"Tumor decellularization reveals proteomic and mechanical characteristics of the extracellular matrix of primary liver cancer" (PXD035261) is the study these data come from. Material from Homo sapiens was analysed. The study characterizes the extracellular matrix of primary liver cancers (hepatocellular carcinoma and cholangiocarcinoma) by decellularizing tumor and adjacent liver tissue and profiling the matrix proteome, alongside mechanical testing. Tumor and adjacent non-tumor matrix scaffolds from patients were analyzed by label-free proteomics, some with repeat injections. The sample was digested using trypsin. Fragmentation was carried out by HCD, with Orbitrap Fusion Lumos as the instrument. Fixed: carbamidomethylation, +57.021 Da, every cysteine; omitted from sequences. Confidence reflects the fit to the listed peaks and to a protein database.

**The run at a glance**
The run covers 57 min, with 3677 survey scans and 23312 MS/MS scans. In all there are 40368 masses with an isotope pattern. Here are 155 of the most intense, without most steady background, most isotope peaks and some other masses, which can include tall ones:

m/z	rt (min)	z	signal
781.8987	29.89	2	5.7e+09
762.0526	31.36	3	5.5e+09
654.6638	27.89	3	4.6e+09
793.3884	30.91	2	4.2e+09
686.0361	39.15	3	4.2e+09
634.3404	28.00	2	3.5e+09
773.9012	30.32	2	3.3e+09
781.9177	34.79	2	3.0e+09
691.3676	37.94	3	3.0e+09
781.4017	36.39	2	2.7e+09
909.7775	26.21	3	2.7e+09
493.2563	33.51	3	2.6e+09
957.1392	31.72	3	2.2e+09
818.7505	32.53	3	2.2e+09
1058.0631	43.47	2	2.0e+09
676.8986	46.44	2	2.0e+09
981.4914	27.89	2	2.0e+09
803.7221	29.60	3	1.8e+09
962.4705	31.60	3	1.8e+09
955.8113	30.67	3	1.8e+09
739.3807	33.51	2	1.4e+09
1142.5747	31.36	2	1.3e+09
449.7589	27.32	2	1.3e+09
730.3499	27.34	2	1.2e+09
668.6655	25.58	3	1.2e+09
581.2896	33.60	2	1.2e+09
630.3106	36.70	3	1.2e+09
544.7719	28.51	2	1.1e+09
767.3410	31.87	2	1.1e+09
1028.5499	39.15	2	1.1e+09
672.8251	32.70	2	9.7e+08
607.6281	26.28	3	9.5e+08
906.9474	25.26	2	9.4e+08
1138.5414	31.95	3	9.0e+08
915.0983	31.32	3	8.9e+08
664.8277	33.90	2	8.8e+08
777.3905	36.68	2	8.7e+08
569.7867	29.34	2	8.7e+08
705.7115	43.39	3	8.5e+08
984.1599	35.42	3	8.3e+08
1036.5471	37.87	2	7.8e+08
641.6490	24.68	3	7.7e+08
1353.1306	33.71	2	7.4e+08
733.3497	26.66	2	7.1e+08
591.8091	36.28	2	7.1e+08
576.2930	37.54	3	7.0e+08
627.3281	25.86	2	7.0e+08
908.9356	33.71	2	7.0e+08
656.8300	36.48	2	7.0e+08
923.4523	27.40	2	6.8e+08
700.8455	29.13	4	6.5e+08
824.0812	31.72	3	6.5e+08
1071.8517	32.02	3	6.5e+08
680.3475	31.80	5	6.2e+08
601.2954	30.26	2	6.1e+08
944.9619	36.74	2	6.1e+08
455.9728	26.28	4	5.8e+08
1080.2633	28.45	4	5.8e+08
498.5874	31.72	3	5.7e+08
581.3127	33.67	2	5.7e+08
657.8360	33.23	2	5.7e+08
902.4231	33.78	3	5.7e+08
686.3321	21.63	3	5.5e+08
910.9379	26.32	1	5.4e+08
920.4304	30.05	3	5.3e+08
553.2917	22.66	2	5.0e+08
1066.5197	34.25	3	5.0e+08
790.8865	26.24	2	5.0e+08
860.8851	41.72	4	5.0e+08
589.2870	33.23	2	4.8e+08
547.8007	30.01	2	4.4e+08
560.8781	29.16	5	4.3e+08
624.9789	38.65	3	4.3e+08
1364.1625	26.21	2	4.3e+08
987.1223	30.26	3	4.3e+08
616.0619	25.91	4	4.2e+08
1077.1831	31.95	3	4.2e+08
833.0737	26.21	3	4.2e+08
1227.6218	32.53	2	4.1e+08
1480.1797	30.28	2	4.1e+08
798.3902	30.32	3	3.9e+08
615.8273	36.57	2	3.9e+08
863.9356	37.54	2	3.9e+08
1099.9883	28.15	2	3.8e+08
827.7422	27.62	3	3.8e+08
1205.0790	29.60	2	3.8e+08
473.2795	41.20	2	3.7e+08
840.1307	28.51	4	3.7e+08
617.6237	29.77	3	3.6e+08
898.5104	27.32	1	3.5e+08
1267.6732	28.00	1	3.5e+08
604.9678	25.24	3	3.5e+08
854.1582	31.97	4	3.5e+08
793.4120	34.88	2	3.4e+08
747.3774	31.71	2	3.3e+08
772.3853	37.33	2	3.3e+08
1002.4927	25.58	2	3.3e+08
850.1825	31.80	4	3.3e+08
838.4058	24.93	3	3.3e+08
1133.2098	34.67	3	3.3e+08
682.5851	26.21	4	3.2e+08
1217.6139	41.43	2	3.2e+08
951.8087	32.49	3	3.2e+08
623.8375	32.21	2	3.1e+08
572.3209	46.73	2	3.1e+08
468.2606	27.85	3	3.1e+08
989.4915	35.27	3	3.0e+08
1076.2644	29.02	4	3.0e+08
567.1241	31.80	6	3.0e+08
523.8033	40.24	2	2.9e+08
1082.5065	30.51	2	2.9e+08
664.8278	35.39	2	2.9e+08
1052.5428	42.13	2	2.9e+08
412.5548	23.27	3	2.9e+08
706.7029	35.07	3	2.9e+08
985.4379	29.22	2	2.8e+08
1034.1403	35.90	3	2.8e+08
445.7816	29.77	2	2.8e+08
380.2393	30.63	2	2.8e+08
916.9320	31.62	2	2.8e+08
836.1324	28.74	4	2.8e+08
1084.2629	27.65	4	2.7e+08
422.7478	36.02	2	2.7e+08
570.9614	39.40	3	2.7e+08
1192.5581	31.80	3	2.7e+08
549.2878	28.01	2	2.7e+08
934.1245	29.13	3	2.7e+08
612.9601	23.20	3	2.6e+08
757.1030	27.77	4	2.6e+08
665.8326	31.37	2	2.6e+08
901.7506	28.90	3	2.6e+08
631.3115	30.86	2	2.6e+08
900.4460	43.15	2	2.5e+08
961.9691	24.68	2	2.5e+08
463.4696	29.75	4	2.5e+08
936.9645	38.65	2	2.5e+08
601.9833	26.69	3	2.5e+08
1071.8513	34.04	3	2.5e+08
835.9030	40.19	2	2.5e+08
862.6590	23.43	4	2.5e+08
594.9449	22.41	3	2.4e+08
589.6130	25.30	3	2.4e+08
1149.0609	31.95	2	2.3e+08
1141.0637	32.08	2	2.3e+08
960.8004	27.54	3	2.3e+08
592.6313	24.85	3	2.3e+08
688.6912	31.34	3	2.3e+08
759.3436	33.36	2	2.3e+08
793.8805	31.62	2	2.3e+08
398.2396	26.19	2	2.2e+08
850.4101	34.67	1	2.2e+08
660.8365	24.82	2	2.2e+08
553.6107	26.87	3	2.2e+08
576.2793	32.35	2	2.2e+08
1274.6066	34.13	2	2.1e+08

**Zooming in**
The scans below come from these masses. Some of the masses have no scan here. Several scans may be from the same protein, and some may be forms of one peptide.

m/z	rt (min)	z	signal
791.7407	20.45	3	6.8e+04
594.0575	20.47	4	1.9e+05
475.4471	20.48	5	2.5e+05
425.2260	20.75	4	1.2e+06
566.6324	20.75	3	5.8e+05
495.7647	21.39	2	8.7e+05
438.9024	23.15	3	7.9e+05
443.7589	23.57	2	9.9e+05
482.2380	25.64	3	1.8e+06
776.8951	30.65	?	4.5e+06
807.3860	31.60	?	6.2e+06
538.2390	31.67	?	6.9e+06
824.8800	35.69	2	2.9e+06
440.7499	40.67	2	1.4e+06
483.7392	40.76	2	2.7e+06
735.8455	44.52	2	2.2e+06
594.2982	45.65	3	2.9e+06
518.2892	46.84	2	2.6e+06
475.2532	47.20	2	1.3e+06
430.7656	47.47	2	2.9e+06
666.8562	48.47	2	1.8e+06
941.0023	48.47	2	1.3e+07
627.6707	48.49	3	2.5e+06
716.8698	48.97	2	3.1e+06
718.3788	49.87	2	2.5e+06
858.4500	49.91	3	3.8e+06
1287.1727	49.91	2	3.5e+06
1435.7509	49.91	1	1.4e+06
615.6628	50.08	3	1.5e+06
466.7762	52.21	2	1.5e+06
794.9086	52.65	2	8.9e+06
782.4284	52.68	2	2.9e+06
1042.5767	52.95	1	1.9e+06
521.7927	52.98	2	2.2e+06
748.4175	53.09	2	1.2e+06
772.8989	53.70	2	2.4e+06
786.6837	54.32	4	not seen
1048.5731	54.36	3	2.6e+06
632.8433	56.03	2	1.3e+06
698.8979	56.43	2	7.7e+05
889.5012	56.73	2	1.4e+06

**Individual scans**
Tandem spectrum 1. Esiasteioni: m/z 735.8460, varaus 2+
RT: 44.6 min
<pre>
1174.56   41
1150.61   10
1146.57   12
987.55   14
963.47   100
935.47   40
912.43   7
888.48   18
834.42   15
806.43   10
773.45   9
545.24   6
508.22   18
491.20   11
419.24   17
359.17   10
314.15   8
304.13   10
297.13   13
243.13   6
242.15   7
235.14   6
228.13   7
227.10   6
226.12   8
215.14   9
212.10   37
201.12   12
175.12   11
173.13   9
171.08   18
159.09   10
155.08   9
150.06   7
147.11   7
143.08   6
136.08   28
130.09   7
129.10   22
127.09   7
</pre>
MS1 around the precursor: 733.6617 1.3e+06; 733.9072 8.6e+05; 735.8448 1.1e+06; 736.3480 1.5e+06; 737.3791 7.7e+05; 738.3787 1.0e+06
Ions assigned: 127.09 = int PG-CO | 136.08 = Y immonium | 150.06 = y1 | 155.08 = int PG | 212.10 = int PN | 227.10 = int EP | 235.14 = a2 | 297.13 = y2 | 359.17 = int PNF | 419.24 = b3 | 491.20 = y4-NH3 | 508.22 = y4 | 545.24 = int PGGGFE | 806.43 = a8 | 834.42 = b8 | 935.47 = a9 | 963.47 = b9 | 1146.57 = a11 | 1174.56 = b11
Match: YVRPGGGFEPNFM (confidence 90%)

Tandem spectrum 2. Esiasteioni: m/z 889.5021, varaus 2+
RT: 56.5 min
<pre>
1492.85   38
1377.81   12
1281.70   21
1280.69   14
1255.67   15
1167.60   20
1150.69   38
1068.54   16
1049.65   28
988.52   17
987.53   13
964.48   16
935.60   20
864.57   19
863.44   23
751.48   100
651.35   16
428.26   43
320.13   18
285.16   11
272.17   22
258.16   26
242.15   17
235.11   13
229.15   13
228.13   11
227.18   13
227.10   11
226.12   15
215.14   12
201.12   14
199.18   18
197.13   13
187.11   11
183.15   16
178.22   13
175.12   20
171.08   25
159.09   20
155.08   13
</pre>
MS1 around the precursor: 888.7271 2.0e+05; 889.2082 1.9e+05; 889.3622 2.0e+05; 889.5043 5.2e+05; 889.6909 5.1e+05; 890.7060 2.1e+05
Ions assigned: 159.09 = W immonium | 175.12 = y1 | 197.13 = int PV | 199.18 = int IL-CO | 215.14 = int LT | 227.18 = int IL | 228.13 = int GGL | 258.16 = a2 | 428.26 = y4 | 751.48 = y7 | 864.57 = y8 | 935.60 = y9 | 1049.65 = y10 | 1150.69 = y11 | 1377.81 = y14 | 1492.85 = y15
Match: WVDGGLTNALPILPVGR (confidence 99%)

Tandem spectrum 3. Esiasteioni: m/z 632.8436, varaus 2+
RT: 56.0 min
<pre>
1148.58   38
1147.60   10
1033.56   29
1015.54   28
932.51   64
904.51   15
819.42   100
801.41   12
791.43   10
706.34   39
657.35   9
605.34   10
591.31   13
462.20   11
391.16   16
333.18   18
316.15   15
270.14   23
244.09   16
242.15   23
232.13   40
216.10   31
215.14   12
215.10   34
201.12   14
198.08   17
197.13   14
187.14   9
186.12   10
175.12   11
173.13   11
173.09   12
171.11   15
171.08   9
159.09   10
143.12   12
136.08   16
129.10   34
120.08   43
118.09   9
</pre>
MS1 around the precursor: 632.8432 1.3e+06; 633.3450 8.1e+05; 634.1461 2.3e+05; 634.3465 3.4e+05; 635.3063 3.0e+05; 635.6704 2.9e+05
Ions assigned: 118.09 = y1 | 120.08 = F immonium | 173.13 = int SL-CO | 187.14 = int LT-CO | 197.13 = int LT-H2O | 201.12 = int SL | 215.10 = y2-NH3 | 215.14 = int LT | 216.10 = int TN | 232.13 = y2 | 316.15 = y3-NH3 | 333.18 = y3 | 591.31 = b5 | 657.35 = y6-NH3 | 706.34 = b6 | 791.43 = a7 | 801.41 = b7-H2O | 819.42 = b7 | 904.51 = a8 | 932.51 = b8 | 1015.54 = b9-H2O | 1033.56 = b9 | 1147.60 = b10
Match: KFSLDDLLTNV (confidence 99%)

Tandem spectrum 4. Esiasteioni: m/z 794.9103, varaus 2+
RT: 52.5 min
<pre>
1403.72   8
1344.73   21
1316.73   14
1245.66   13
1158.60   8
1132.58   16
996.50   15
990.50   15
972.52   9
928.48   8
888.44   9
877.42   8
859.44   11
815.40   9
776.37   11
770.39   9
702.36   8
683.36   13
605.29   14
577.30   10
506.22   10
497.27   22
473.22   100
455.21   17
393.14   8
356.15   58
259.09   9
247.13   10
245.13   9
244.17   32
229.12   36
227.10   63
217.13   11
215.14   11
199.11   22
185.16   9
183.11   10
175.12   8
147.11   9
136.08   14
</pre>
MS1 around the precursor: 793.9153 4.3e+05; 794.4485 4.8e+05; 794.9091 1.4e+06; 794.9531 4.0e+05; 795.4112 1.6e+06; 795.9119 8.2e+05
Ions assigned: 136.08 = Y immonium | 185.16 = a2 | 229.12 = y2-H2O | 247.13 = y2 | 356.15 = int PEE | 393.14 = int DNY | 455.21 = y4-H2O | 473.22 = y4 | 506.22 = int LDNY | 577.30 = a5 | 605.29 = b5 | 683.36 = y6 | 770.39 = y7 | 888.44 = b8-H2O
Match: VLDNYLTSPLPEEV (confidence 90%)

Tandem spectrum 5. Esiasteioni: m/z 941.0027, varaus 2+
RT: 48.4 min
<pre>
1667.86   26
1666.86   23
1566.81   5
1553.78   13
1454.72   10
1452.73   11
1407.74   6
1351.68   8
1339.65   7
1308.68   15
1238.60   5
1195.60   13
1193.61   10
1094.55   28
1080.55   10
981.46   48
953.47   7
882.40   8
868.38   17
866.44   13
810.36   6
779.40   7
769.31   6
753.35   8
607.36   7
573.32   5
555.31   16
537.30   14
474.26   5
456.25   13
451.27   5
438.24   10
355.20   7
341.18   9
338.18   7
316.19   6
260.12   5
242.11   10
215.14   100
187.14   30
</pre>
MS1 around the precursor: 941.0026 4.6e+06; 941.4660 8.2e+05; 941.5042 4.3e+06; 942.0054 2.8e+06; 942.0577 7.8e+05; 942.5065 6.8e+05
Ions assigned: 187.14 = a2 | 215.14 = b2 | 242.11 = int TGT-H2O | 260.12 = int TGT | 316.19 = b3 | 338.18 = int VTH | 355.20 = b4-H2O | 451.27 = int THVI | 456.25 = b5-H2O | 474.26 = b5 | 555.31 = b6-H2O | 573.32 = b6 | 1195.60 = y12 | 1308.68 = y13 | 1407.74 = y14 | 1454.72 = b15 | 1553.78 = b16 | 1666.86 = b17 | 1667.86 = b17 M+1
Match: TLTGTVIDSGDGVTHVIPV (confidence 90%)

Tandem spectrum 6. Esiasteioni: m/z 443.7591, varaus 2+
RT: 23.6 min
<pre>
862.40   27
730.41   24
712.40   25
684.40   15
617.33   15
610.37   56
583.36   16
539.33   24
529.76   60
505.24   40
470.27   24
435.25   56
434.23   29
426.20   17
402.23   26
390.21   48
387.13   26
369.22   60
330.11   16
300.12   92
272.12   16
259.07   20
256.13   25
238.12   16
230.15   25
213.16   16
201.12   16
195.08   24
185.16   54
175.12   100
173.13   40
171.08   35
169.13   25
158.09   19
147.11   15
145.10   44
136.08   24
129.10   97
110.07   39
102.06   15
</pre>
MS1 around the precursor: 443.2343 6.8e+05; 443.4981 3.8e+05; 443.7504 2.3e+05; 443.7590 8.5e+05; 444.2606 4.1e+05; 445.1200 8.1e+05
Ions assigned: 102.06 = E immonium | 158.09 = y1-NH3 | 175.12 = y1 | 435.25 = prec-NH3++ | 470.27 = b4 | 583.36 = b5 | 617.33 = y5 | 684.40 = a6 | 712.40 = b6 | 730.41 = y6
Match: RLAELER (confidence 98%)

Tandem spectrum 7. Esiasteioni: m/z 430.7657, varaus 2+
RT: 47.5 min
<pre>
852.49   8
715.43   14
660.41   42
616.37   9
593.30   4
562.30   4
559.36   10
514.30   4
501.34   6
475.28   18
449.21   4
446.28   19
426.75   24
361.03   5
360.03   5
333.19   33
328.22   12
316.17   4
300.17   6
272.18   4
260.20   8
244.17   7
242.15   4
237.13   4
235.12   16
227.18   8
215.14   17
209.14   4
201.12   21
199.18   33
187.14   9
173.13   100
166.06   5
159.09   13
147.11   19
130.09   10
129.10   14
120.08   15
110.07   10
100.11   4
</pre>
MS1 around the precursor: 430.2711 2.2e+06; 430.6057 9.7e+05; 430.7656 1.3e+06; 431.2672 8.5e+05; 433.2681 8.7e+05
Ions assigned: 129.10 = y1-H2O | 130.09 = y1-NH3 | 147.11 = y1 | 159.09 = W immonium | 173.13 = a2 | 187.14 = int LT-CO | 199.18 = int LL-CO | 201.12 = b2 | 215.14 = int LT | 227.18 = int LL | 272.18 = int LW-CO | 300.17 = int LW | 316.17 = y2-NH3 | 328.22 = int LTL | 333.19 = y2 | 446.28 = y3 | 514.30 = int TLLW | 559.36 = y4 | 660.41 = y5
Match: SLTLLWK (confidence 99%)

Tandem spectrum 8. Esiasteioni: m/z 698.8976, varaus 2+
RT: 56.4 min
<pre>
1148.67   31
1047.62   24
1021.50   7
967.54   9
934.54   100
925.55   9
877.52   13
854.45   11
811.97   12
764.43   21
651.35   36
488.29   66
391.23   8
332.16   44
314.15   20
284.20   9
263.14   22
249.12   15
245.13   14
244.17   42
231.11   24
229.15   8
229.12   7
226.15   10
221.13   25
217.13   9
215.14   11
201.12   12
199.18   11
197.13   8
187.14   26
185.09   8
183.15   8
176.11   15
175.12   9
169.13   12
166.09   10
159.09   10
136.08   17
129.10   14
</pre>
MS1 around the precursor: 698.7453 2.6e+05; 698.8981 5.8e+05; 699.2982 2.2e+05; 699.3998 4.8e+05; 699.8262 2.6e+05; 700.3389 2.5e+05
Ions assigned: 129.10 = y1-H2O | 136.08 = Y immonium | 187.14 = int TI-CO | 197.13 = int TI-H2O | 215.14 = int TI | 217.13 = int PF-CO | 221.13 = a2 | 226.15 = y2-H2O | 231.11 = b2-H2O | 244.17 = y2 | 245.13 = int PF | 249.12 = b2 | 284.20 = int IGL | 332.16 = b3-H2O | 391.23 = y3 | 488.29 = y4 | 651.35 = y5 | 764.43 = y6 | 877.52 = y7 | 934.54 = y8 | 1047.62 = y9 | 1148.67 = y10
Match: FTTIGLLYPFPK (confidence 99%)

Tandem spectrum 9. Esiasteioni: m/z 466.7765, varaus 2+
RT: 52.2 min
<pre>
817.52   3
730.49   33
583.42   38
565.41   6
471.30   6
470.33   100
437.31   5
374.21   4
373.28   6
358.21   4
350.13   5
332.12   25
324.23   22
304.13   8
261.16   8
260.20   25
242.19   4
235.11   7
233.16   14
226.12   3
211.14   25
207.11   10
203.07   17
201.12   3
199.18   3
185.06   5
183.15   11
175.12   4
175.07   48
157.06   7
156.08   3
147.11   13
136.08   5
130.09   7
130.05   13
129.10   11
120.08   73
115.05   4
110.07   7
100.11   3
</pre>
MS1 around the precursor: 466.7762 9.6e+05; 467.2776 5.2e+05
Ions assigned: 120.08 = F immonium | 129.10 = y1-H2O | 130.09 = y1-NH3 | 147.11 = y1 | 175.07 = a2 | 183.15 = int LP-CO | 185.06 = b2-H2O | 203.07 = b2 | 207.11 = int SF-CO | 211.14 = int LP | 233.16 = int FL-CO | 235.11 = int SF | 242.19 = y2-H2O | 260.20 = y2 | 261.16 = int FL | 324.23 = int LPL | 332.12 = b3-H2O | 350.13 = b3 | 358.21 = int FLP | 373.28 = y3 | 437.31 = int LPLL | 470.33 = y4 | 471.30 = int FLPL | 583.42 = y5 | 730.49 = y6 | 817.52 = y7
Match: DSFLPLLK (confidence 99%)

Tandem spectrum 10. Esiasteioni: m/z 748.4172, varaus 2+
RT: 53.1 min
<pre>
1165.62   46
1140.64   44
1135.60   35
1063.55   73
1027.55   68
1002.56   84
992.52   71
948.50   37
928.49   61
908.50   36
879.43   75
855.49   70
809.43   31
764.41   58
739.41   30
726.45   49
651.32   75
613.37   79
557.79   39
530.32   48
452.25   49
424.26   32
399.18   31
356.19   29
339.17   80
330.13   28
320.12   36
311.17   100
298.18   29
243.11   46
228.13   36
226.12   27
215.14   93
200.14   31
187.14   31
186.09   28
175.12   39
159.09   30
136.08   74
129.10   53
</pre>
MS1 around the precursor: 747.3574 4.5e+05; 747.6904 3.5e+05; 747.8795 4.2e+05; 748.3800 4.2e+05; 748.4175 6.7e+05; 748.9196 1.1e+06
Ions assigned: 186.09 = b2 | 215.14 = y2-H2O | 228.13 = int GGL | 243.11 = b3 | 298.18 = int PSI | 339.17 = b4-NH3 | 356.19 = b4 | 399.18 = int NFH | 452.25 = b5-NH3 | 530.32 = y5 | 739.41 = prec-H2O++ | 928.49 = y8 | 948.50 = b9-H2O | 1027.55 = y9 | 1140.64 = y10
Match: QGGLLVNFHPSILT (confidence 99%)

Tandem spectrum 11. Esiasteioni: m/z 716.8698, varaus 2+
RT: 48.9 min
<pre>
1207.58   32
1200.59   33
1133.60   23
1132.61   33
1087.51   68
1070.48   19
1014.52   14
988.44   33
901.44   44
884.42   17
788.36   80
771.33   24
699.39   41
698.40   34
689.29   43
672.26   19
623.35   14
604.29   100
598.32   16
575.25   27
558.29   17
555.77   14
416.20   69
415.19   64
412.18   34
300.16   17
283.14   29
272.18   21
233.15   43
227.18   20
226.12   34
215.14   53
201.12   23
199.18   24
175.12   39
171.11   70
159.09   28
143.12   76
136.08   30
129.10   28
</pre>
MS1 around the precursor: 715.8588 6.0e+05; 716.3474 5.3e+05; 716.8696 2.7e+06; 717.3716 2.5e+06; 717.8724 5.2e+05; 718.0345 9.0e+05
Ions assigned: 136.08 = Y immonium | 143.12 = a2 | 171.11 = b2 | 215.14 = y2-H2O | 233.15 = y2 | 283.14 = int PGQ | 300.16 = b3 | 412.18 = int EPGQ | 575.25 = int PGQEY | 689.29 = int PGQEYN | 988.44 = b9 | 1070.48 = b10-NH3 | 1087.51 = b10 | 1200.59 = b11
Match: GLEPGQEYNVLLT (confidence 90%)

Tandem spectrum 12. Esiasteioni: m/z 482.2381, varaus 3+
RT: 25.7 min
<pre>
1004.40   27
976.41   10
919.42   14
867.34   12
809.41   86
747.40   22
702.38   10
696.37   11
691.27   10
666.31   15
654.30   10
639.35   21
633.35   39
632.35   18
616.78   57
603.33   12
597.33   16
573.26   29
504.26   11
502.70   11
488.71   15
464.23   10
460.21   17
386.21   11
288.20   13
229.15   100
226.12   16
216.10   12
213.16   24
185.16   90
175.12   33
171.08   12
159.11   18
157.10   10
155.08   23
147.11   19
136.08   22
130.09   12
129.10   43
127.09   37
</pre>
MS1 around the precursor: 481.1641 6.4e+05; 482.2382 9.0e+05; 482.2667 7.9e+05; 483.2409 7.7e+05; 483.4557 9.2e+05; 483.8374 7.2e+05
Ions assigned: 185.16 = a2 | 213.16 = b2 | 229.15 = y2 | 460.21 = y7++ | 573.26 = y9++ | 616.78 = y10++ | 654.30 = y5 | 666.31 = y11++ | 919.42 = y7
Match: LVSPEHQCQHPL (confidence 99%)

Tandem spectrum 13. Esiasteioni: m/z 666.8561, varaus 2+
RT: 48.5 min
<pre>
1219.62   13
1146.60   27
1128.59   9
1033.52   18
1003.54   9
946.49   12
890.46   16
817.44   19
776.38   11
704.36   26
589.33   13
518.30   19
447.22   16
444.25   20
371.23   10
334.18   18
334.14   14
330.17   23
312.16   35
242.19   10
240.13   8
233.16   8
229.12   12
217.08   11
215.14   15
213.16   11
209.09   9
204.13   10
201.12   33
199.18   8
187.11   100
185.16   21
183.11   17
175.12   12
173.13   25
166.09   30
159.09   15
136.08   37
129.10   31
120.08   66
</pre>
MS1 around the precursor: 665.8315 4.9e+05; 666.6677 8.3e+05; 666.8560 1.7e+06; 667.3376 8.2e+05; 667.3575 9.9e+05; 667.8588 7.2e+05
Ions assigned: 120.08 = F immonium | 173.13 = a2 | 183.11 = b2-H2O | 187.11 = y2 | 201.12 = b2 | 217.08 = int SE | 229.12 = int LD | 242.19 = int LK | 312.16 = b3-H2O | 330.17 = b3 | 334.14 = int DAF | 371.23 = int LKE | 444.25 = y4 | 447.22 = int LDAF | 518.30 = int FLKE | 776.38 = b7 | 890.46 = y8 | 1003.54 = y9 | 1128.59 = b10-H2O | 1146.60 = b10 | 1219.62 = y11
Match: ISELDAFLKEPA (confidence 99%)

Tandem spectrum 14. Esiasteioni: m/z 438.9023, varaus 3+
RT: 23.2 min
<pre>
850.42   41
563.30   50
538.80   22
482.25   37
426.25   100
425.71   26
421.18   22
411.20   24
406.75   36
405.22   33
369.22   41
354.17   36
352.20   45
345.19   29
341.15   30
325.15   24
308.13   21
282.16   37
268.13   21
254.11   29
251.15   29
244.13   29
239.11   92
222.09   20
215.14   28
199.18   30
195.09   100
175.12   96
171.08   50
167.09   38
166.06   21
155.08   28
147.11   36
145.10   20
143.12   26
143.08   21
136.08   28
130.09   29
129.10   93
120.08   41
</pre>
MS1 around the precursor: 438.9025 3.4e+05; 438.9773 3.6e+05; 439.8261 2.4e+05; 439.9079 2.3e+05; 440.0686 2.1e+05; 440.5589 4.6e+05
Ions assigned: 175.12 = y1 | 239.11 = b2 | 282.16 = y5++ | 352.20 = b3 | 369.22 = y3 | 405.22 = y11+++ | 425.71 = y8++ | 426.25 = y4 | 482.25 = y9++ | 538.80 = y10++ | 563.30 = y5 | 850.42 = y8
Match: THLLTADHGPPR (confidence 99%)

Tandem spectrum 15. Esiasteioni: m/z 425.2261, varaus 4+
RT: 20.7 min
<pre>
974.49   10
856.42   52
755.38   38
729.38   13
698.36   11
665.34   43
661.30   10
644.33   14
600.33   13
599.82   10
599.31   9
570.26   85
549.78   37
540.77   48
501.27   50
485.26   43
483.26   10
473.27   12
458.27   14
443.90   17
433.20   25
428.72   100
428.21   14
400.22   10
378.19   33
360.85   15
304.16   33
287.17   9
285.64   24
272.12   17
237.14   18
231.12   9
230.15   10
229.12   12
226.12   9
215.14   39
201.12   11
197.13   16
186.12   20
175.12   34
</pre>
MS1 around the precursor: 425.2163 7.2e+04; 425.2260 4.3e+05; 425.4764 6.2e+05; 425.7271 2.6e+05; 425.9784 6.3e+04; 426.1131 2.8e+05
Ions assigned: 175.12 = y1 | 186.12 = int GK | 197.13 = int IT-H2O | 201.12 = int VE-CO | 215.14 = int IT | 229.12 = int VE | 230.15 = b2 | 272.12 = int DGV | 285.64 = y4++ | 287.17 = int TGK | 304.16 = y2 | 378.19 = y6++ | 400.22 = int KDGV | 428.72 = y7++ | 433.20 = y3 | 473.27 = a5 | 483.26 = b5-H2O | 485.26 = y8++ | 501.27 = b5 | 540.77 = y9-H2O++ | 549.78 = y9++ | 570.26 = y4 | 599.31 = y10++ | 599.82 = y10++ M+1 | 600.33 = b6 | 698.36 = y5 | 729.38 = b7 | 755.38 = y6 | 856.42 = y7
Match: TKDGVVEITGKHEER (confidence 99%)

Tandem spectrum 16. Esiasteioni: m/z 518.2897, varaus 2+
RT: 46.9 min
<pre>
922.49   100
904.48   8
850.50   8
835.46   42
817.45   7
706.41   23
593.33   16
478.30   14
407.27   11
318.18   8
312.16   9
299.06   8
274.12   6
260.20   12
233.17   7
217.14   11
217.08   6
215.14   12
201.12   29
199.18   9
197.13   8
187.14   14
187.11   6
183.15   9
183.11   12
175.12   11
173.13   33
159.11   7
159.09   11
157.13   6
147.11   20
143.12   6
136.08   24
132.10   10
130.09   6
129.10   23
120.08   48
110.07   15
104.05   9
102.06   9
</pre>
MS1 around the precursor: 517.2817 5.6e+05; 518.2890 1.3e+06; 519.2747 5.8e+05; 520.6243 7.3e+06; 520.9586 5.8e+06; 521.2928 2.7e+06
Relative to scan 13, this peptide measures about 297.13 Da lighter. Shared peaks include that scan's b2. Moved by the same mass: scan 13's y4 to 147.11 (y1 here), y8 to 593.33 (y5 here), y9 to 706.41 (y6 here), y11 to 922.49 (y8 here).
Ions assigned: 102.06 = E immonium | 120.08 = F immonium | 129.10 = y1-H2O | 130.09 = y1-NH3 | 147.11 = y1 | 173.13 = a2 | 183.11 = b2-H2O | 201.12 = b2 | 217.08 = int SE | 260.20 = y2 | 312.16 = b3-H2O | 407.27 = y3 | 478.30 = y4 | 593.33 = y5 | 706.41 = y6 | 817.45 = y7-H2O | 835.46 = y7 | 904.48 = y8-H2O | 922.49 = y8
Match: ISELDAFLK (confidence 99%)

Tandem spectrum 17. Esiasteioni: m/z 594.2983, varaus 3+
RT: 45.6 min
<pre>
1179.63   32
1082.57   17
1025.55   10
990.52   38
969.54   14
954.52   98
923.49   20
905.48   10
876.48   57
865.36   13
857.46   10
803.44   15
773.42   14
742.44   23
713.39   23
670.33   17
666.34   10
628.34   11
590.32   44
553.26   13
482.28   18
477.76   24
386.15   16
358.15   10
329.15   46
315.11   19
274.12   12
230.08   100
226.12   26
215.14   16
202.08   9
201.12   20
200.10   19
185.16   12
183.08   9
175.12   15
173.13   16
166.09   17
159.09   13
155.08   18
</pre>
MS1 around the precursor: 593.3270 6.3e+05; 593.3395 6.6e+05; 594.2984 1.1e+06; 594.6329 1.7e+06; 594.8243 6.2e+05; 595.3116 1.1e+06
Ions assigned: 155.08 = int PG | 175.12 = y1 | 202.08 = a2 | 226.12 = int PGA | 230.08 = b2 | 274.12 = int IC | 315.11 = int CPG | 329.15 = b3 | 386.15 = int CPGA | 477.76 = y8++ | 482.28 = y4 | 590.32 = y11++ | 670.33 = y12++ | 742.44 = y6 | 857.46 = y7 | 954.52 = y8 | 1025.55 = y9 | 1082.57 = y10 | 1179.63 = y11
Match: DNVICPGAPDFLAHVR (confidence 99%)

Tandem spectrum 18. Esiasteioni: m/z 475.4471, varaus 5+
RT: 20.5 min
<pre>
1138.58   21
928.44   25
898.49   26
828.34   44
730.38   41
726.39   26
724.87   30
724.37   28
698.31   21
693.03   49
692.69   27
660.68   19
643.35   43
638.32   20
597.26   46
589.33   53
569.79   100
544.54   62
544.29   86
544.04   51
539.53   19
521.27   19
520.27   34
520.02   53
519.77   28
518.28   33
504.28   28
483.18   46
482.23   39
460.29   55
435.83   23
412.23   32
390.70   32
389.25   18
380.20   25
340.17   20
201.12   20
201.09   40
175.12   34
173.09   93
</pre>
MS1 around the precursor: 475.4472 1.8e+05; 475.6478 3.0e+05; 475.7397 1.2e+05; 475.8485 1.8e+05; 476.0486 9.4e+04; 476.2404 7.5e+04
Ions assigned: 173.09 = a2 | 175.12 = y1 | 201.09 = b2 | 380.20 = y10+++ | 389.25 = y3 | 460.29 = y4 | 521.27 = y9++ | 569.79 = y10++ | 589.33 = y5 | 638.32 = y11++ | 692.69 = y18+++ | 693.03 = y18+++ M+1 | 726.39 = y6 | 928.44 = y8 | 1138.58 = y10
Match: AEPPKTHVTHHPLSDHEATLR (confidence 99%)

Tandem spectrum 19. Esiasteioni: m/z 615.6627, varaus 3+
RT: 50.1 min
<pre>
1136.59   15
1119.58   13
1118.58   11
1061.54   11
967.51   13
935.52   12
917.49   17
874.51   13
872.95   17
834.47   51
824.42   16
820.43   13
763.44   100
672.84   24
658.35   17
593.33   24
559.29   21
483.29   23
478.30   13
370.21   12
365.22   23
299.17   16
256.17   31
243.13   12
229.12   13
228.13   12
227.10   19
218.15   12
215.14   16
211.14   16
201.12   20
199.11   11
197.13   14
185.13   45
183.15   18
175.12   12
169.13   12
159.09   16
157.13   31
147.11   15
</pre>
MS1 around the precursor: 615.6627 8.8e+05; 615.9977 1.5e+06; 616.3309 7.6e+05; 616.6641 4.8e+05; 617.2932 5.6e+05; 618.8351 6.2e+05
Ions assigned: 147.11 = y1 | 157.13 = a2 | 185.13 = b2 | 199.11 = int PE-CO | 201.12 = y2-NH3 | 218.15 = y2 | 227.10 = int PE | 228.13 = int LN | 229.12 = int LD | 256.17 = b3 | 299.17 = int ALN | 365.22 = y3 | 370.21 = int AALN | 478.30 = y4 | 483.29 = b5 | 593.33 = y5 | 672.84 = y13-H2O++ | 763.44 = y7 | 834.47 = y8 | 935.52 = y9 | 1118.58 = y11-H2O | 1119.58 = y11-NH3 | 1136.59 = y11
Match: LAALNPESNTAGLDIFAK (confidence 99%)

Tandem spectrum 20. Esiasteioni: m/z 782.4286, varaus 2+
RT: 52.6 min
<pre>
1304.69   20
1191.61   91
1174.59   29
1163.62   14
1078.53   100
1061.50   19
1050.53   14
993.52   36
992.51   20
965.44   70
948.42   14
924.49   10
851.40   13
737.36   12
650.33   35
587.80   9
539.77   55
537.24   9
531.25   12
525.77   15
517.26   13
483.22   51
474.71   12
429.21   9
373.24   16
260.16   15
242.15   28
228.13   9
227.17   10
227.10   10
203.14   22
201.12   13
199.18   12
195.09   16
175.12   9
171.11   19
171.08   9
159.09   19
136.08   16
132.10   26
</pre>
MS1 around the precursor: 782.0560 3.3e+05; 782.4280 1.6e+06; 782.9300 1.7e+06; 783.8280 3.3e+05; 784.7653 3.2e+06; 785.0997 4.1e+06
Ions assigned: 132.10 = y1 | 171.11 = int IG | 195.09 = b2 | 199.18 = int LL-CO | 201.12 = int IS | 203.14 = y2 | 227.17 = int LL | 228.13 = int NI | 242.15 = y3-H2O | 260.16 = y3 | 373.24 = y4 | 429.21 = int NISN | 474.71 = b9-NH3++ | 483.22 = b9++ | 531.25 = b10-NH3++ | 537.24 = b5 | 539.77 = b10++ | 587.80 = b11-NH3++ | 650.33 = b6 | 737.36 = b7 | 851.40 = b8 | 948.42 = b9-NH3 | 965.44 = b9 | 1050.53 = a10 | 1061.50 = b10-NH3 | 1078.53 = b10 | 1163.62 = a11 | 1174.59 = b11-NH3 | 1191.61 = b11 | 1304.69 = b12
Match: GHLDNISNNLLIGAI (confidence 99%)

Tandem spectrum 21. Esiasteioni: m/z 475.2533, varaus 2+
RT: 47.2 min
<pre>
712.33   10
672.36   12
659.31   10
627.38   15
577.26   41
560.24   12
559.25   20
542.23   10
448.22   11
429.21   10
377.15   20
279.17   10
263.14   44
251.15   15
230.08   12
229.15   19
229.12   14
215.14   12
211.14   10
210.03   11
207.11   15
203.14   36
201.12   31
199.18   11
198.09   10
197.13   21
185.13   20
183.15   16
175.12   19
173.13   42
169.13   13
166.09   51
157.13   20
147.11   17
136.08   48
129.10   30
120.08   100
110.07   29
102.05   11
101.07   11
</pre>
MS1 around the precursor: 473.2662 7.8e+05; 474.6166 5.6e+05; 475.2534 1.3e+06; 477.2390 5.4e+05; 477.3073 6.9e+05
Ions assigned: 120.08 = F immonium | 173.13 = a2 | 185.13 = y2-H2O | 201.12 = b2 | 203.14 = y2 | 377.15 = int DNF | 559.25 = b5-H2O | 560.24 = b5-NH3 | 577.26 = b5 | 659.31 = b6-NH3
Match: TVDNFVALA (confidence 60%)

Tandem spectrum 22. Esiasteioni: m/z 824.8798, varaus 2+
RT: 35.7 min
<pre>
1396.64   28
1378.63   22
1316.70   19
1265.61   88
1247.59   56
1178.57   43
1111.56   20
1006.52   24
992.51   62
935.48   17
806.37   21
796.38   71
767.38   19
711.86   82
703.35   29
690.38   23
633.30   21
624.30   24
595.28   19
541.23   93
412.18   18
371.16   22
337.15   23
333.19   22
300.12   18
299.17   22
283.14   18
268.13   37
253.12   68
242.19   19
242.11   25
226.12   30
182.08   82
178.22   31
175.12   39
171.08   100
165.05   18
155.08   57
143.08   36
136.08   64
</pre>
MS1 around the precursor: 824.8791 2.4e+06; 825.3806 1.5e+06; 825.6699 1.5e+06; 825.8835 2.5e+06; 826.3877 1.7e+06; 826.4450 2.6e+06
Ions assigned: 136.08 = Y immonium | 182.08 = y1 | 242.19 = b2 | 253.12 = y2 | 624.30 = b13-H2O++ | 633.30 = b13++ | 690.38 = b6 | 935.48 = b9 | 1006.52 = b10 | 1178.57 = b12 | 1247.59 = b13-H2O | 1265.61 = b13 | 1378.63 = b14-H2O | 1396.64 = b14
Match: LKVEGYSGTAGDSMAY (confidence 99%)

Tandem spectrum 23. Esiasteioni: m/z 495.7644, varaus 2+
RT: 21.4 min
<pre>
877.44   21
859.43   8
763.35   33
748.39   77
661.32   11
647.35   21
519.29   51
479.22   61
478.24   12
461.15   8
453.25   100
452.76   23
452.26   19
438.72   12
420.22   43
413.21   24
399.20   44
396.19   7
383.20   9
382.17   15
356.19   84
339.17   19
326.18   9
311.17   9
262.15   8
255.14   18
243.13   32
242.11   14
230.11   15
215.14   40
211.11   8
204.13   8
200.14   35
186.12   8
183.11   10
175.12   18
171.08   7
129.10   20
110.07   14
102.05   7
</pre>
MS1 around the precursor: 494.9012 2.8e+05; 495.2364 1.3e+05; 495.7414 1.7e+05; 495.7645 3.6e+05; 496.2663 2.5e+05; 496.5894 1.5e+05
Ions assigned: 102.05 = E immonium | 175.12 = y1 | 215.14 = a2 | 243.13 = b2 | 262.15 = y2 | 420.22 = y4 | 519.29 = y5 | 647.35 = y6 | 748.39 = y7 | 859.43 = y8-H2O | 877.44 = y8
Match: LETQVSASR (confidence 99%)

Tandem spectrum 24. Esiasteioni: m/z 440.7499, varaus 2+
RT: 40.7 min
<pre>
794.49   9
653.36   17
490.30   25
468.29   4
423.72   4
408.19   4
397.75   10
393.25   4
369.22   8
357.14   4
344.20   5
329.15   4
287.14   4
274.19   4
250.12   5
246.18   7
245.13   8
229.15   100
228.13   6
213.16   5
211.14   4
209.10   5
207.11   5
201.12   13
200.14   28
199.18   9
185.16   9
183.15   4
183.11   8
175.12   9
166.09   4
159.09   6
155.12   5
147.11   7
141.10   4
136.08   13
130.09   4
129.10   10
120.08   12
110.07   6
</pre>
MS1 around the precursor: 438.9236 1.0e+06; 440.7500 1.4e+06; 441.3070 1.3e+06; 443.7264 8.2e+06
Ions assigned: 120.08 = F immonium | 129.10 = y1-H2O | 130.09 = y1-NH3 | 136.08 = Y immonium | 147.11 = y1 | 200.14 = a2 | 228.13 = b2 | 229.15 = y2-NH3 | 245.13 = int PF | 246.18 = y2 | 344.20 = int PFV | 393.25 = y3 | 408.19 = int YPF | 490.30 = y4 | 653.36 = y5
Match: NLYPFVK (confidence 98%)

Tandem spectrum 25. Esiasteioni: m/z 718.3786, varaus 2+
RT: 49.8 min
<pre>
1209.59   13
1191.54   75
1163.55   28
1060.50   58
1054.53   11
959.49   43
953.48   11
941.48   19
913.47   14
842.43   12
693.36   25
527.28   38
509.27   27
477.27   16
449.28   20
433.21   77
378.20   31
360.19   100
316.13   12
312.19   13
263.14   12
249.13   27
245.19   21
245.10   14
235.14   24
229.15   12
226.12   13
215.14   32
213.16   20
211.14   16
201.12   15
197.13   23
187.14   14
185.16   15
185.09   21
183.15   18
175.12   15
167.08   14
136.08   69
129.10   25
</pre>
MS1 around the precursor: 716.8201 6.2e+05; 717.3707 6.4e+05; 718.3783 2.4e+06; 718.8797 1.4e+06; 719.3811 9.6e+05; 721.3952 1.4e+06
Ions assigned: 136.08 = Y immonium | 167.08 = int PS-H2O | 183.15 = int PI-CO | 185.09 = int PS | 187.14 = a2 | 197.13 = b2-H2O | 211.14 = int PI | 215.14 = b2 | 235.14 = int YV-CO | 249.13 = y2 | 263.14 = int YV | 312.19 = int PIT | 316.13 = int PSM | 360.19 = b3-H2O | 378.20 = b3 | 433.21 = y4 | 449.28 = a4 | 477.27 = b4 | 527.28 = int PITGGT | 941.48 = y10-H2O | 959.49 = y10
Match: ITYVPITGGTPSMV (confidence 90%)

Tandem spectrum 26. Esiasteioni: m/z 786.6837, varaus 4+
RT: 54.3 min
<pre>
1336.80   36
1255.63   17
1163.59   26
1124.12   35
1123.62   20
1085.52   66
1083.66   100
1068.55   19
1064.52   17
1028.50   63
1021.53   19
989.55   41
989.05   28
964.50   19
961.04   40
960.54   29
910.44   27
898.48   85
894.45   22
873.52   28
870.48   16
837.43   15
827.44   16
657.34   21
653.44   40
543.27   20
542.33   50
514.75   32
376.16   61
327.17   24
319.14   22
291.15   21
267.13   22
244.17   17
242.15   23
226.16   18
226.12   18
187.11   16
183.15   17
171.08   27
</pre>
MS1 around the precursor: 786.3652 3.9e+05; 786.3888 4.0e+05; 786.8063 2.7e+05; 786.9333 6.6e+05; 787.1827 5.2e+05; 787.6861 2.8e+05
Ions assigned: 226.12 = b3 | 226.16 = y2-H2O | 242.15 = int AGI | 244.17 = y2 | 327.17 = int P(+15.99)GVG | 542.33 = y10++ | 653.44 = y6 | 657.34 = b8 | 870.48 = a11 | 873.52 = y8 | 898.48 = b11 | 960.54 = y19++ | 961.04 = y19++ M+1 | 989.05 = y20++ | 989.55 = y20++ M+1 | 1068.55 = b13 | 1083.66 = y10 | 1123.62 = y23++ | 1124.12 = y23++ M+1 | 1336.80 = y13
Match: APGVGGAFAGIP(+15.99)GVGPFGGPQPGVPLGYPIKAPK (confidence 40%)

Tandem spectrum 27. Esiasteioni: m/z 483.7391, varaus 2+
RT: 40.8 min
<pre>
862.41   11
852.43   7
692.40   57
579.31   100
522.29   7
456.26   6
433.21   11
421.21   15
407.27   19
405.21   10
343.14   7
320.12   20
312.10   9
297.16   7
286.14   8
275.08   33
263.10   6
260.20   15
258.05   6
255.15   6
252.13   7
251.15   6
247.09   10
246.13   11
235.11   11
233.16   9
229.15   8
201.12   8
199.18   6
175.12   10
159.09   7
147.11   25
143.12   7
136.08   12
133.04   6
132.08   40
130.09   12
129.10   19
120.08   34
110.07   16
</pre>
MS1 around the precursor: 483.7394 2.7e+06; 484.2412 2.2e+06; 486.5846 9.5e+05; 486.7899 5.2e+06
Ions assigned: 120.08 = F immonium | 129.10 = y1-H2O | 130.09 = y1-NH3 | 133.04 = C(cam) immonium | 147.11 = y1 | 235.11 = int DF-CO | 247.09 = a2 | 258.05 = b2-NH3 | 260.20 = y2 | 263.10 = int DF | 275.08 = b2 | 286.14 = int IGD | 320.12 = int GDF | 407.27 = y3 | 433.21 = int IGDF | 522.29 = y4 | 579.31 = y5 | 692.40 = y6 | 852.43 = y7
Match: NCIGDFLK (confidence 99%)

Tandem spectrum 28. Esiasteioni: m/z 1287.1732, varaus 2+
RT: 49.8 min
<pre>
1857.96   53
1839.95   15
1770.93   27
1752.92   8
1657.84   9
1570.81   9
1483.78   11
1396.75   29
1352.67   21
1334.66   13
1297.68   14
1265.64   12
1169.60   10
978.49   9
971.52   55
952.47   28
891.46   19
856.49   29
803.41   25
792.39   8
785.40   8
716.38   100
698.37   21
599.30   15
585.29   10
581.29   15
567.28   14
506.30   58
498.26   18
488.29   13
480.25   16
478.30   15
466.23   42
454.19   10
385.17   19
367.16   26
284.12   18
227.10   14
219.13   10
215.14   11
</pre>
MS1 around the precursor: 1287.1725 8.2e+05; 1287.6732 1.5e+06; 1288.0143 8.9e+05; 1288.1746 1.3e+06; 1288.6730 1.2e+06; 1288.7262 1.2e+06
Ions assigned: 215.14 = int TL | 219.13 = y2 | 227.10 = int PE | 284.12 = int PEG | 385.17 = int PEGT | 466.23 = int PPGVD | 478.30 = a4 | 488.29 = b4-H2O | 498.26 = int PEGTL | 506.30 = b4 | 567.28 = int PGVDPT | 599.30 = int PEGTLT | 698.37 = y7-H2O | 716.38 = y7 | 785.40 = y8-H2O | 803.41 = y8 | 856.49 = b8 | 971.52 = b9 | 1297.68 = b12 | 1396.75 = b13 | 1483.78 = b14 | 1570.81 = b15 | 1657.84 = b16 | 1752.92 = b17-H2O | 1770.93 = b17 | 1839.95 = b18-H2O | 1857.96 = b18
Match: KYTLPPGVDPTQVSSSLSPEGTLTV (confidence 99%)

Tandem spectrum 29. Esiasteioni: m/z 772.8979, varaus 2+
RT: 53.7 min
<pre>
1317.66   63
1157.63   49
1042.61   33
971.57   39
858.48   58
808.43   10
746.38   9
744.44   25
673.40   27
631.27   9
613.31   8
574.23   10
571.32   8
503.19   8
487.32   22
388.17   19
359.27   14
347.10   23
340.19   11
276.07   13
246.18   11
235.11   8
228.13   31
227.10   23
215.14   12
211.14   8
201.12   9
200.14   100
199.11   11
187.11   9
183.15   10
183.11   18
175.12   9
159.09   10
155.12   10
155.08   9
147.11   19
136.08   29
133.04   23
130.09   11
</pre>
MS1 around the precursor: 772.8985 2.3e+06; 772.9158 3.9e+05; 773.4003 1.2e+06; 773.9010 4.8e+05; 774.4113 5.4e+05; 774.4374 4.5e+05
Ions assigned: 130.09 = y1-NH3 | 133.04 = C(cam) immonium | 147.11 = y1 | 159.09 = W immonium | 200.14 = a2 | 228.13 = b2 | 246.18 = y2 | 276.07 = int CD | 347.10 = int CDA | 359.27 = y3 | 388.17 = b3 | 487.32 = y4 | 503.19 = b4 | 574.23 = b5 | 673.40 = y5 | 744.44 = y6 | 858.48 = y7 | 971.57 = y8 | 1042.61 = y9 | 1157.63 = y10 | 1317.66 = y11
Match: NLCDALNAWQLVK (confidence 99%)

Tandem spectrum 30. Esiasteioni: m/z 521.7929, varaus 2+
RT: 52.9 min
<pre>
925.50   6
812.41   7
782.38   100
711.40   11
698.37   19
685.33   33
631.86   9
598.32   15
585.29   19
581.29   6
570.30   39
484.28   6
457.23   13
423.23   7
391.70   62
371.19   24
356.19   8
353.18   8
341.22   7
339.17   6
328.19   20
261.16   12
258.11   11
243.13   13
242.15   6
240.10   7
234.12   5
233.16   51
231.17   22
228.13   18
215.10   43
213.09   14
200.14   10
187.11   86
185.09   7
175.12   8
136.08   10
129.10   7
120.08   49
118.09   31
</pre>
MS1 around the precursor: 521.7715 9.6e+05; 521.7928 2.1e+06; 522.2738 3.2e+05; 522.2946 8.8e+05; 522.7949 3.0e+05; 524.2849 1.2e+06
Ions assigned: 118.09 = y1 | 187.11 = a2 | 215.10 = b2 | 231.17 = y2 | 328.19 = b3 | 341.22 = int LNL | 353.18 = int IEQ-H2O | 356.19 = int QLN | 371.19 = int IEQ | 457.23 = b4 | 484.28 = int IEQL | 585.29 = b5 | 698.37 = b6 | 812.41 = b7 | 925.50 = b8
Match: DVIEQLNLV (confidence 99%)

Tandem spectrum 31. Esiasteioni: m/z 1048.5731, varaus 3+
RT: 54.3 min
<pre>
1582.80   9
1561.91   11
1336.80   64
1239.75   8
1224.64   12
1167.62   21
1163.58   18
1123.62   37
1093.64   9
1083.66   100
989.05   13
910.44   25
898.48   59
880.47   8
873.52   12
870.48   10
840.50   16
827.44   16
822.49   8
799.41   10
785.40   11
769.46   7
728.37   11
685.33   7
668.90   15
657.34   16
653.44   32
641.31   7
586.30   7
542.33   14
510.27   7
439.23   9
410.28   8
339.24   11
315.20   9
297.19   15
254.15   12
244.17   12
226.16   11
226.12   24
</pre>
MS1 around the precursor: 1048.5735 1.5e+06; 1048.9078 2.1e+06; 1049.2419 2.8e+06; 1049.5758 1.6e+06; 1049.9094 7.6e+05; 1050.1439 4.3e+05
Ions assigned: 226.12 = b3 | 226.16 = y2-H2O | 244.17 = y2 | 254.15 = int PGV | 297.19 = y3-H2O | 315.20 = y3 | 339.24 = int PIK | 410.28 = int PIKA | 439.23 = b6 | 510.27 = b7 | 542.33 = y10++ | 653.44 = y6 | 657.34 = b8 | 668.90 = y13++ | 728.37 = b9 | 785.40 = b10 | 870.48 = a11 | 873.52 = y8 | 880.47 = b11-H2O | 898.48 = b11 | 989.05 = y20++ | 1083.66 = y10 | 1123.62 = y23++ | 1167.62 = b14 | 1224.64 = b15 | 1239.75 = y12 | 1336.80 = y13 | 1561.91 = y15 | 1582.80 = b19
Match: APGVGGAFAGIP(+15.99)GVGPFGGPQPGVPLGYPIKAPK (confidence 70%)

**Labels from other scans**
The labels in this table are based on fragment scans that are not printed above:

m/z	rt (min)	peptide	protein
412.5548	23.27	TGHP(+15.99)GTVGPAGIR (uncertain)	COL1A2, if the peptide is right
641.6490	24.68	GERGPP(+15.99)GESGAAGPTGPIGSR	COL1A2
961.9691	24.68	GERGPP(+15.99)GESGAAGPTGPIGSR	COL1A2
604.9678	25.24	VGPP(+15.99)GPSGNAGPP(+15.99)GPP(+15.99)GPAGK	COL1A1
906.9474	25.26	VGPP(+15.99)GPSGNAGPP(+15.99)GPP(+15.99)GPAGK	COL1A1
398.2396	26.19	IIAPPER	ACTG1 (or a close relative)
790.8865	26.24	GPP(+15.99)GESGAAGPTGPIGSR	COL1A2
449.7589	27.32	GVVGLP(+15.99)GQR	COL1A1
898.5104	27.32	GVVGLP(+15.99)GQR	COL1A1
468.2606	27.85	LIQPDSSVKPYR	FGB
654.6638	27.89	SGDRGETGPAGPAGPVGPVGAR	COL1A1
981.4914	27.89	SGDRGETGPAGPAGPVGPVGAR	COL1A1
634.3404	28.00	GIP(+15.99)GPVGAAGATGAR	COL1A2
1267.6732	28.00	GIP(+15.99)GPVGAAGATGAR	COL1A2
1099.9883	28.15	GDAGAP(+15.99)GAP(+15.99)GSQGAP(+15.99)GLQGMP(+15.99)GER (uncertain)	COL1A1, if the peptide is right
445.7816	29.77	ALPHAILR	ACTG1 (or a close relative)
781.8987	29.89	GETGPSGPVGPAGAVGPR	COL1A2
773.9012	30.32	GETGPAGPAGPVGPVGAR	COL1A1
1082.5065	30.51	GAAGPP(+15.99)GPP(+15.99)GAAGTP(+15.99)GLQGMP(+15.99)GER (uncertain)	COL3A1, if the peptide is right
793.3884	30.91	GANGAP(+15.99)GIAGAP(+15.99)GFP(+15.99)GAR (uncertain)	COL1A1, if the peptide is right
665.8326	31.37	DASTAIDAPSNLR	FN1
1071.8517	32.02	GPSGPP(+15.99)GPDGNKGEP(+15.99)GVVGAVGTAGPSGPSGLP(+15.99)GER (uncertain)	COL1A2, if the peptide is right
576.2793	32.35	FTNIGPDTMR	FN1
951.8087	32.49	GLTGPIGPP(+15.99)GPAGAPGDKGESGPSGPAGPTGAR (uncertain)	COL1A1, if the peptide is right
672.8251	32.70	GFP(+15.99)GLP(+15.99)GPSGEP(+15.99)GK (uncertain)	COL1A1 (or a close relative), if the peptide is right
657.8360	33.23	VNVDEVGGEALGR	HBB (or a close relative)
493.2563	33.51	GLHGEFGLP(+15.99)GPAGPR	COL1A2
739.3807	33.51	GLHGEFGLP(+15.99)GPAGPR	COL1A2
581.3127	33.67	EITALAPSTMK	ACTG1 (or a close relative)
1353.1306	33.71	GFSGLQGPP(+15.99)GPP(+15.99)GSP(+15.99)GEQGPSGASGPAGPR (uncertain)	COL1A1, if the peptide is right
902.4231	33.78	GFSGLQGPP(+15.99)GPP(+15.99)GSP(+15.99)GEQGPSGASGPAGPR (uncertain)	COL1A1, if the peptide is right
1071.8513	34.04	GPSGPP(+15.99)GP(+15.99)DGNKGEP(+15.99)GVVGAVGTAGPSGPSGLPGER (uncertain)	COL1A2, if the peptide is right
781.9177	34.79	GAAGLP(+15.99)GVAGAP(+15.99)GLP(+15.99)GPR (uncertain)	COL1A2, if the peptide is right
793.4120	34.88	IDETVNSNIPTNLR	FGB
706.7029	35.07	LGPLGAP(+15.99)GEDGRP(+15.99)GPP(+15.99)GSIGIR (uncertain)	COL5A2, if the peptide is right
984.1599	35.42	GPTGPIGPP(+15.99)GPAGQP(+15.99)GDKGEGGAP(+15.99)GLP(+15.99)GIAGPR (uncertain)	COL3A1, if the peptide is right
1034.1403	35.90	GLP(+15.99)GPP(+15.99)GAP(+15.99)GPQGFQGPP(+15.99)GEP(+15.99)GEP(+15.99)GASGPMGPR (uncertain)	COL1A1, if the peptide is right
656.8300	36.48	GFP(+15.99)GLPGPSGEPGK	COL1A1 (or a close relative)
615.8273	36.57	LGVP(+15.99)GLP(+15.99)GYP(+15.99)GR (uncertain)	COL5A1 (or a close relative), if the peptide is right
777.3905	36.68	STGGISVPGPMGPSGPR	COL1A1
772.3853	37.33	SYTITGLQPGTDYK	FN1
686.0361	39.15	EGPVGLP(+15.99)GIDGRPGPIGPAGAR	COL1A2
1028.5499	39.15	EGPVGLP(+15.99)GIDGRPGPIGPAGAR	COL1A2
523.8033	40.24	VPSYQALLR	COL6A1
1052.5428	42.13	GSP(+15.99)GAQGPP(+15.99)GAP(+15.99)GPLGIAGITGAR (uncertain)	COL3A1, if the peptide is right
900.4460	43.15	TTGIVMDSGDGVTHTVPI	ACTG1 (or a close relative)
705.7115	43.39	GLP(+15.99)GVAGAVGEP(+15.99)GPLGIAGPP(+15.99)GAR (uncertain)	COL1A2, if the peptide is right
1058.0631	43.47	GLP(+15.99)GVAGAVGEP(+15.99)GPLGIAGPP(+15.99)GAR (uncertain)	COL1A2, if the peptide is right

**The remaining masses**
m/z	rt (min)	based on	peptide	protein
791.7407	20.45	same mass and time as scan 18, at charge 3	AEPPKTHVTHHPLSDHEATLR	HLA-C
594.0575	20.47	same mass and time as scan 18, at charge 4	AEPPKTHVTHHPLSDHEATLR	HLA-C
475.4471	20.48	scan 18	AEPPKTHVTHHPLSDHEATLR	HLA-C
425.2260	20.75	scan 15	TKDGVVEITGKHEER	HSPB1
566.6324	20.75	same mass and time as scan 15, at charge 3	TKDGVVEITGKHEER	HSPB1
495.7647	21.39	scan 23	LETQVSASR	LAMB3
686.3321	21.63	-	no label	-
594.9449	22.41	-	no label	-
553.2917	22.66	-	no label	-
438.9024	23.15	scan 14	THLLTADHGPPR	C8orf82
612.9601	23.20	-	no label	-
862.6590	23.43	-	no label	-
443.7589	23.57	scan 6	RLAELER	EMILIN1 (or a close relative)
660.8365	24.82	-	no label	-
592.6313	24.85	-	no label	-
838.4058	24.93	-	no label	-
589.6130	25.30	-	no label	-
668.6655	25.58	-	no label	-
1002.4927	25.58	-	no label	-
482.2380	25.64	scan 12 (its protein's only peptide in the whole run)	LVSPEHQCQHPL	LTBP3 (rests on one peptide)
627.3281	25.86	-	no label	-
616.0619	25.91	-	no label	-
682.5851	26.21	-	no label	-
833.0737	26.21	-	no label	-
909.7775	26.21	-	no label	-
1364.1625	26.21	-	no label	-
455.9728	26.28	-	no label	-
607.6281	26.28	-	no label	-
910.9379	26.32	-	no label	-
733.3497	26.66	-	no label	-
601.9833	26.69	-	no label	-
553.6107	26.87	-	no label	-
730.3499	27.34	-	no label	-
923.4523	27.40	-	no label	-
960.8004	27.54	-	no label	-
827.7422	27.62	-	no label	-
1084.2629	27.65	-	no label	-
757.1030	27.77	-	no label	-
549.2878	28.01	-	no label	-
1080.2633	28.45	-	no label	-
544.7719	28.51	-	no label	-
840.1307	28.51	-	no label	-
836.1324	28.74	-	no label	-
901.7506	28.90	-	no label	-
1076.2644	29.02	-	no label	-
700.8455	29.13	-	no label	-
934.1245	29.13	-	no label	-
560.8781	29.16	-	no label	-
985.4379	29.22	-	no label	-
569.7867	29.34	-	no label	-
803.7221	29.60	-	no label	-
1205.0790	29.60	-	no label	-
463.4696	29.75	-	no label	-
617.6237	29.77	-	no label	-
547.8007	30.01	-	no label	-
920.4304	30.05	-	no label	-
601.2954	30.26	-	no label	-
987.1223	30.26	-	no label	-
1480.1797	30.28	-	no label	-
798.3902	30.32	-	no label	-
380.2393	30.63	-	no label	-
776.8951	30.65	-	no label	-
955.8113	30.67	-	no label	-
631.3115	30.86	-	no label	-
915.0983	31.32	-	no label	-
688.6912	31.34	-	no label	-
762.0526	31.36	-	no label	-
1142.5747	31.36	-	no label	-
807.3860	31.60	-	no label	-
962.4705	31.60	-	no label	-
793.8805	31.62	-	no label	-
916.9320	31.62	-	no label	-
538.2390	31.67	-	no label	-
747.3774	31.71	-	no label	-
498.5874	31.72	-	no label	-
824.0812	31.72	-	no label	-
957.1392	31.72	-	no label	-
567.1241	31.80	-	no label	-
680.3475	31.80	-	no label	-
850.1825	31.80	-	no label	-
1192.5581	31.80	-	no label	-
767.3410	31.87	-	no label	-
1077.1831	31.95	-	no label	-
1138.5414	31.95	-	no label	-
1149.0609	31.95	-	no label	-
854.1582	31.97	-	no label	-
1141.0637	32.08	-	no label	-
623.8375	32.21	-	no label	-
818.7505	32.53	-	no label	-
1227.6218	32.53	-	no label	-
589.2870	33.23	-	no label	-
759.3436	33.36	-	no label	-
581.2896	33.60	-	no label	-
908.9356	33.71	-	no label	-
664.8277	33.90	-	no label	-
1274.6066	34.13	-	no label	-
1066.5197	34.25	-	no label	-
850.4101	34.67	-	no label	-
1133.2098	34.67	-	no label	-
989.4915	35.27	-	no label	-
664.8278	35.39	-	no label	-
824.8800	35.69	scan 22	LKVEGYSGTAGDSMAY	TNC
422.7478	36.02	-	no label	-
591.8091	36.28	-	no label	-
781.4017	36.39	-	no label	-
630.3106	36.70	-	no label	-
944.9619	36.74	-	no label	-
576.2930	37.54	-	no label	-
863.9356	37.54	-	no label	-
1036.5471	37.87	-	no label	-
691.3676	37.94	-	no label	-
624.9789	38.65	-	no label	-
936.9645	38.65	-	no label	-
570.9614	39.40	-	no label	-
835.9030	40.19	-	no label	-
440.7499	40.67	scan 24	NLYPFVK	ATIC
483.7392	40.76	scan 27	NCIGDFLK	CAND1
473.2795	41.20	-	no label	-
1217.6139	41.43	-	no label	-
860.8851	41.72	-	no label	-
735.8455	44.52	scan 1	YVRPGGGFEPNFM	GPX1
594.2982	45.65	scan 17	DNVICPGAPDFLAHVR	COMT
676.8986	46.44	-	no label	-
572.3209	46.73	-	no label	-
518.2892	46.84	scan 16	ISELDAFLK	PSME1
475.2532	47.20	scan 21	TVDNFVALA (uncertain)	PPIB, if the peptide is right
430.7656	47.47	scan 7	SLTLLWK	TNC (or a close relative)
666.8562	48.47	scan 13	ISELDAFLKEPA	PSME1
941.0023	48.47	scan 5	TLTGTVIDSGDGVTHVIPV	ACTR3
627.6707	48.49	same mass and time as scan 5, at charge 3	TLTGTVIDSGDGVTHVIPV	ACTR3
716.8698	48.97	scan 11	GLEPGQEYNVLLT	TNC
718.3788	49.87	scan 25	ITYVPITGGTPSMV	TNC
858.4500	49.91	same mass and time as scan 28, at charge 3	KYTLPPGVDPTQVSSSLSPEGTLTV	HSPB1
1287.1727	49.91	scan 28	KYTLPPGVDPTQVSSSLSPEGTLTV	HSPB1
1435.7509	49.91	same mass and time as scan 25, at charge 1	ITYVPITGGTPSMV	TNC
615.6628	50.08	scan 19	LAALNPESNTAGLDIFAK	CLIC1
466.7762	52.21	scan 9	DSFLPLLK	GCN1
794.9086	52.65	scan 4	VLDNYLTSPLPEEV	CLIC1
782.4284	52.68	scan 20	GHLDNISNNLLIGAI	ACO2
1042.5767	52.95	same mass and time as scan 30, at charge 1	DVIEQLNLV	PSME1
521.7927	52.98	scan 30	DVIEQLNLV	PSME1
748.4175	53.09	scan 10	QGGLLVNFHPSILT	CAND1
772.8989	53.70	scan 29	NLCDALNAWQLVK	ATIC
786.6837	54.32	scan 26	APGVGGAFAGIP(+15.99)GVGPFGGPQPGVPLGYPIKAPK (only a guess)	ELN, if the peptide is right
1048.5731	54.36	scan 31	APGVGGAFAGIP(+15.99)GVGPFGGPQPGVPLGYPIKAPK (uncertain)	ELN, if the peptide is right
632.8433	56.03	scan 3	KFSLDDLLTNV	EPHX1
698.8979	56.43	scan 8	FTTIGLLYPFPK	TNC
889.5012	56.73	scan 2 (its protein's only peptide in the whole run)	WVDGGLTNALPILPVGR	PNPLA4 (rests on one peptide)

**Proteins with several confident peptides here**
- Scans 4 and 19: 2 peptides of Chloride intracellular channel protein 1 (CLIC1, O00299). These scans cover residues 96-113 and 139-152 of its 241 residues.
- Scans 7, 8, 11, 22 and 25: 5 peptides of Tenascin (TNC, P24821). These scans cover residues 1000-1006, 1042-1054, 1742-1755, 1971-1982 and 2101-2116 of its 2201 residues. 1 of the peptides could also come from a close relative.
- Scans 10 and 27: 2 peptides of Cullin-associated NEDD8-dissociated protein 1 (CAND1, Q86VP6). These scans cover residues 165-178 and 1006-1013 of its 1230 residues.
- Scans 13, 16 and 30: 3 peptides of Proteasome activator complex subunit 1 (PSME1, Q06323). These scans cover residues 37-48 and 123-131 of its 249 residues.
- Scans 15 and 28: 2 peptides of Heat shock protein beta-1 (HSPB1, P04792). These scans cover residues 113-127 and 141-165 of its 205 residues.
- Scans 24 and 29: 2 peptides of Bifunctional purine biosynthesis protein ATIC (ATIC, P31939). These scans cover residues 102-108 and 239-251 of its 592 residues.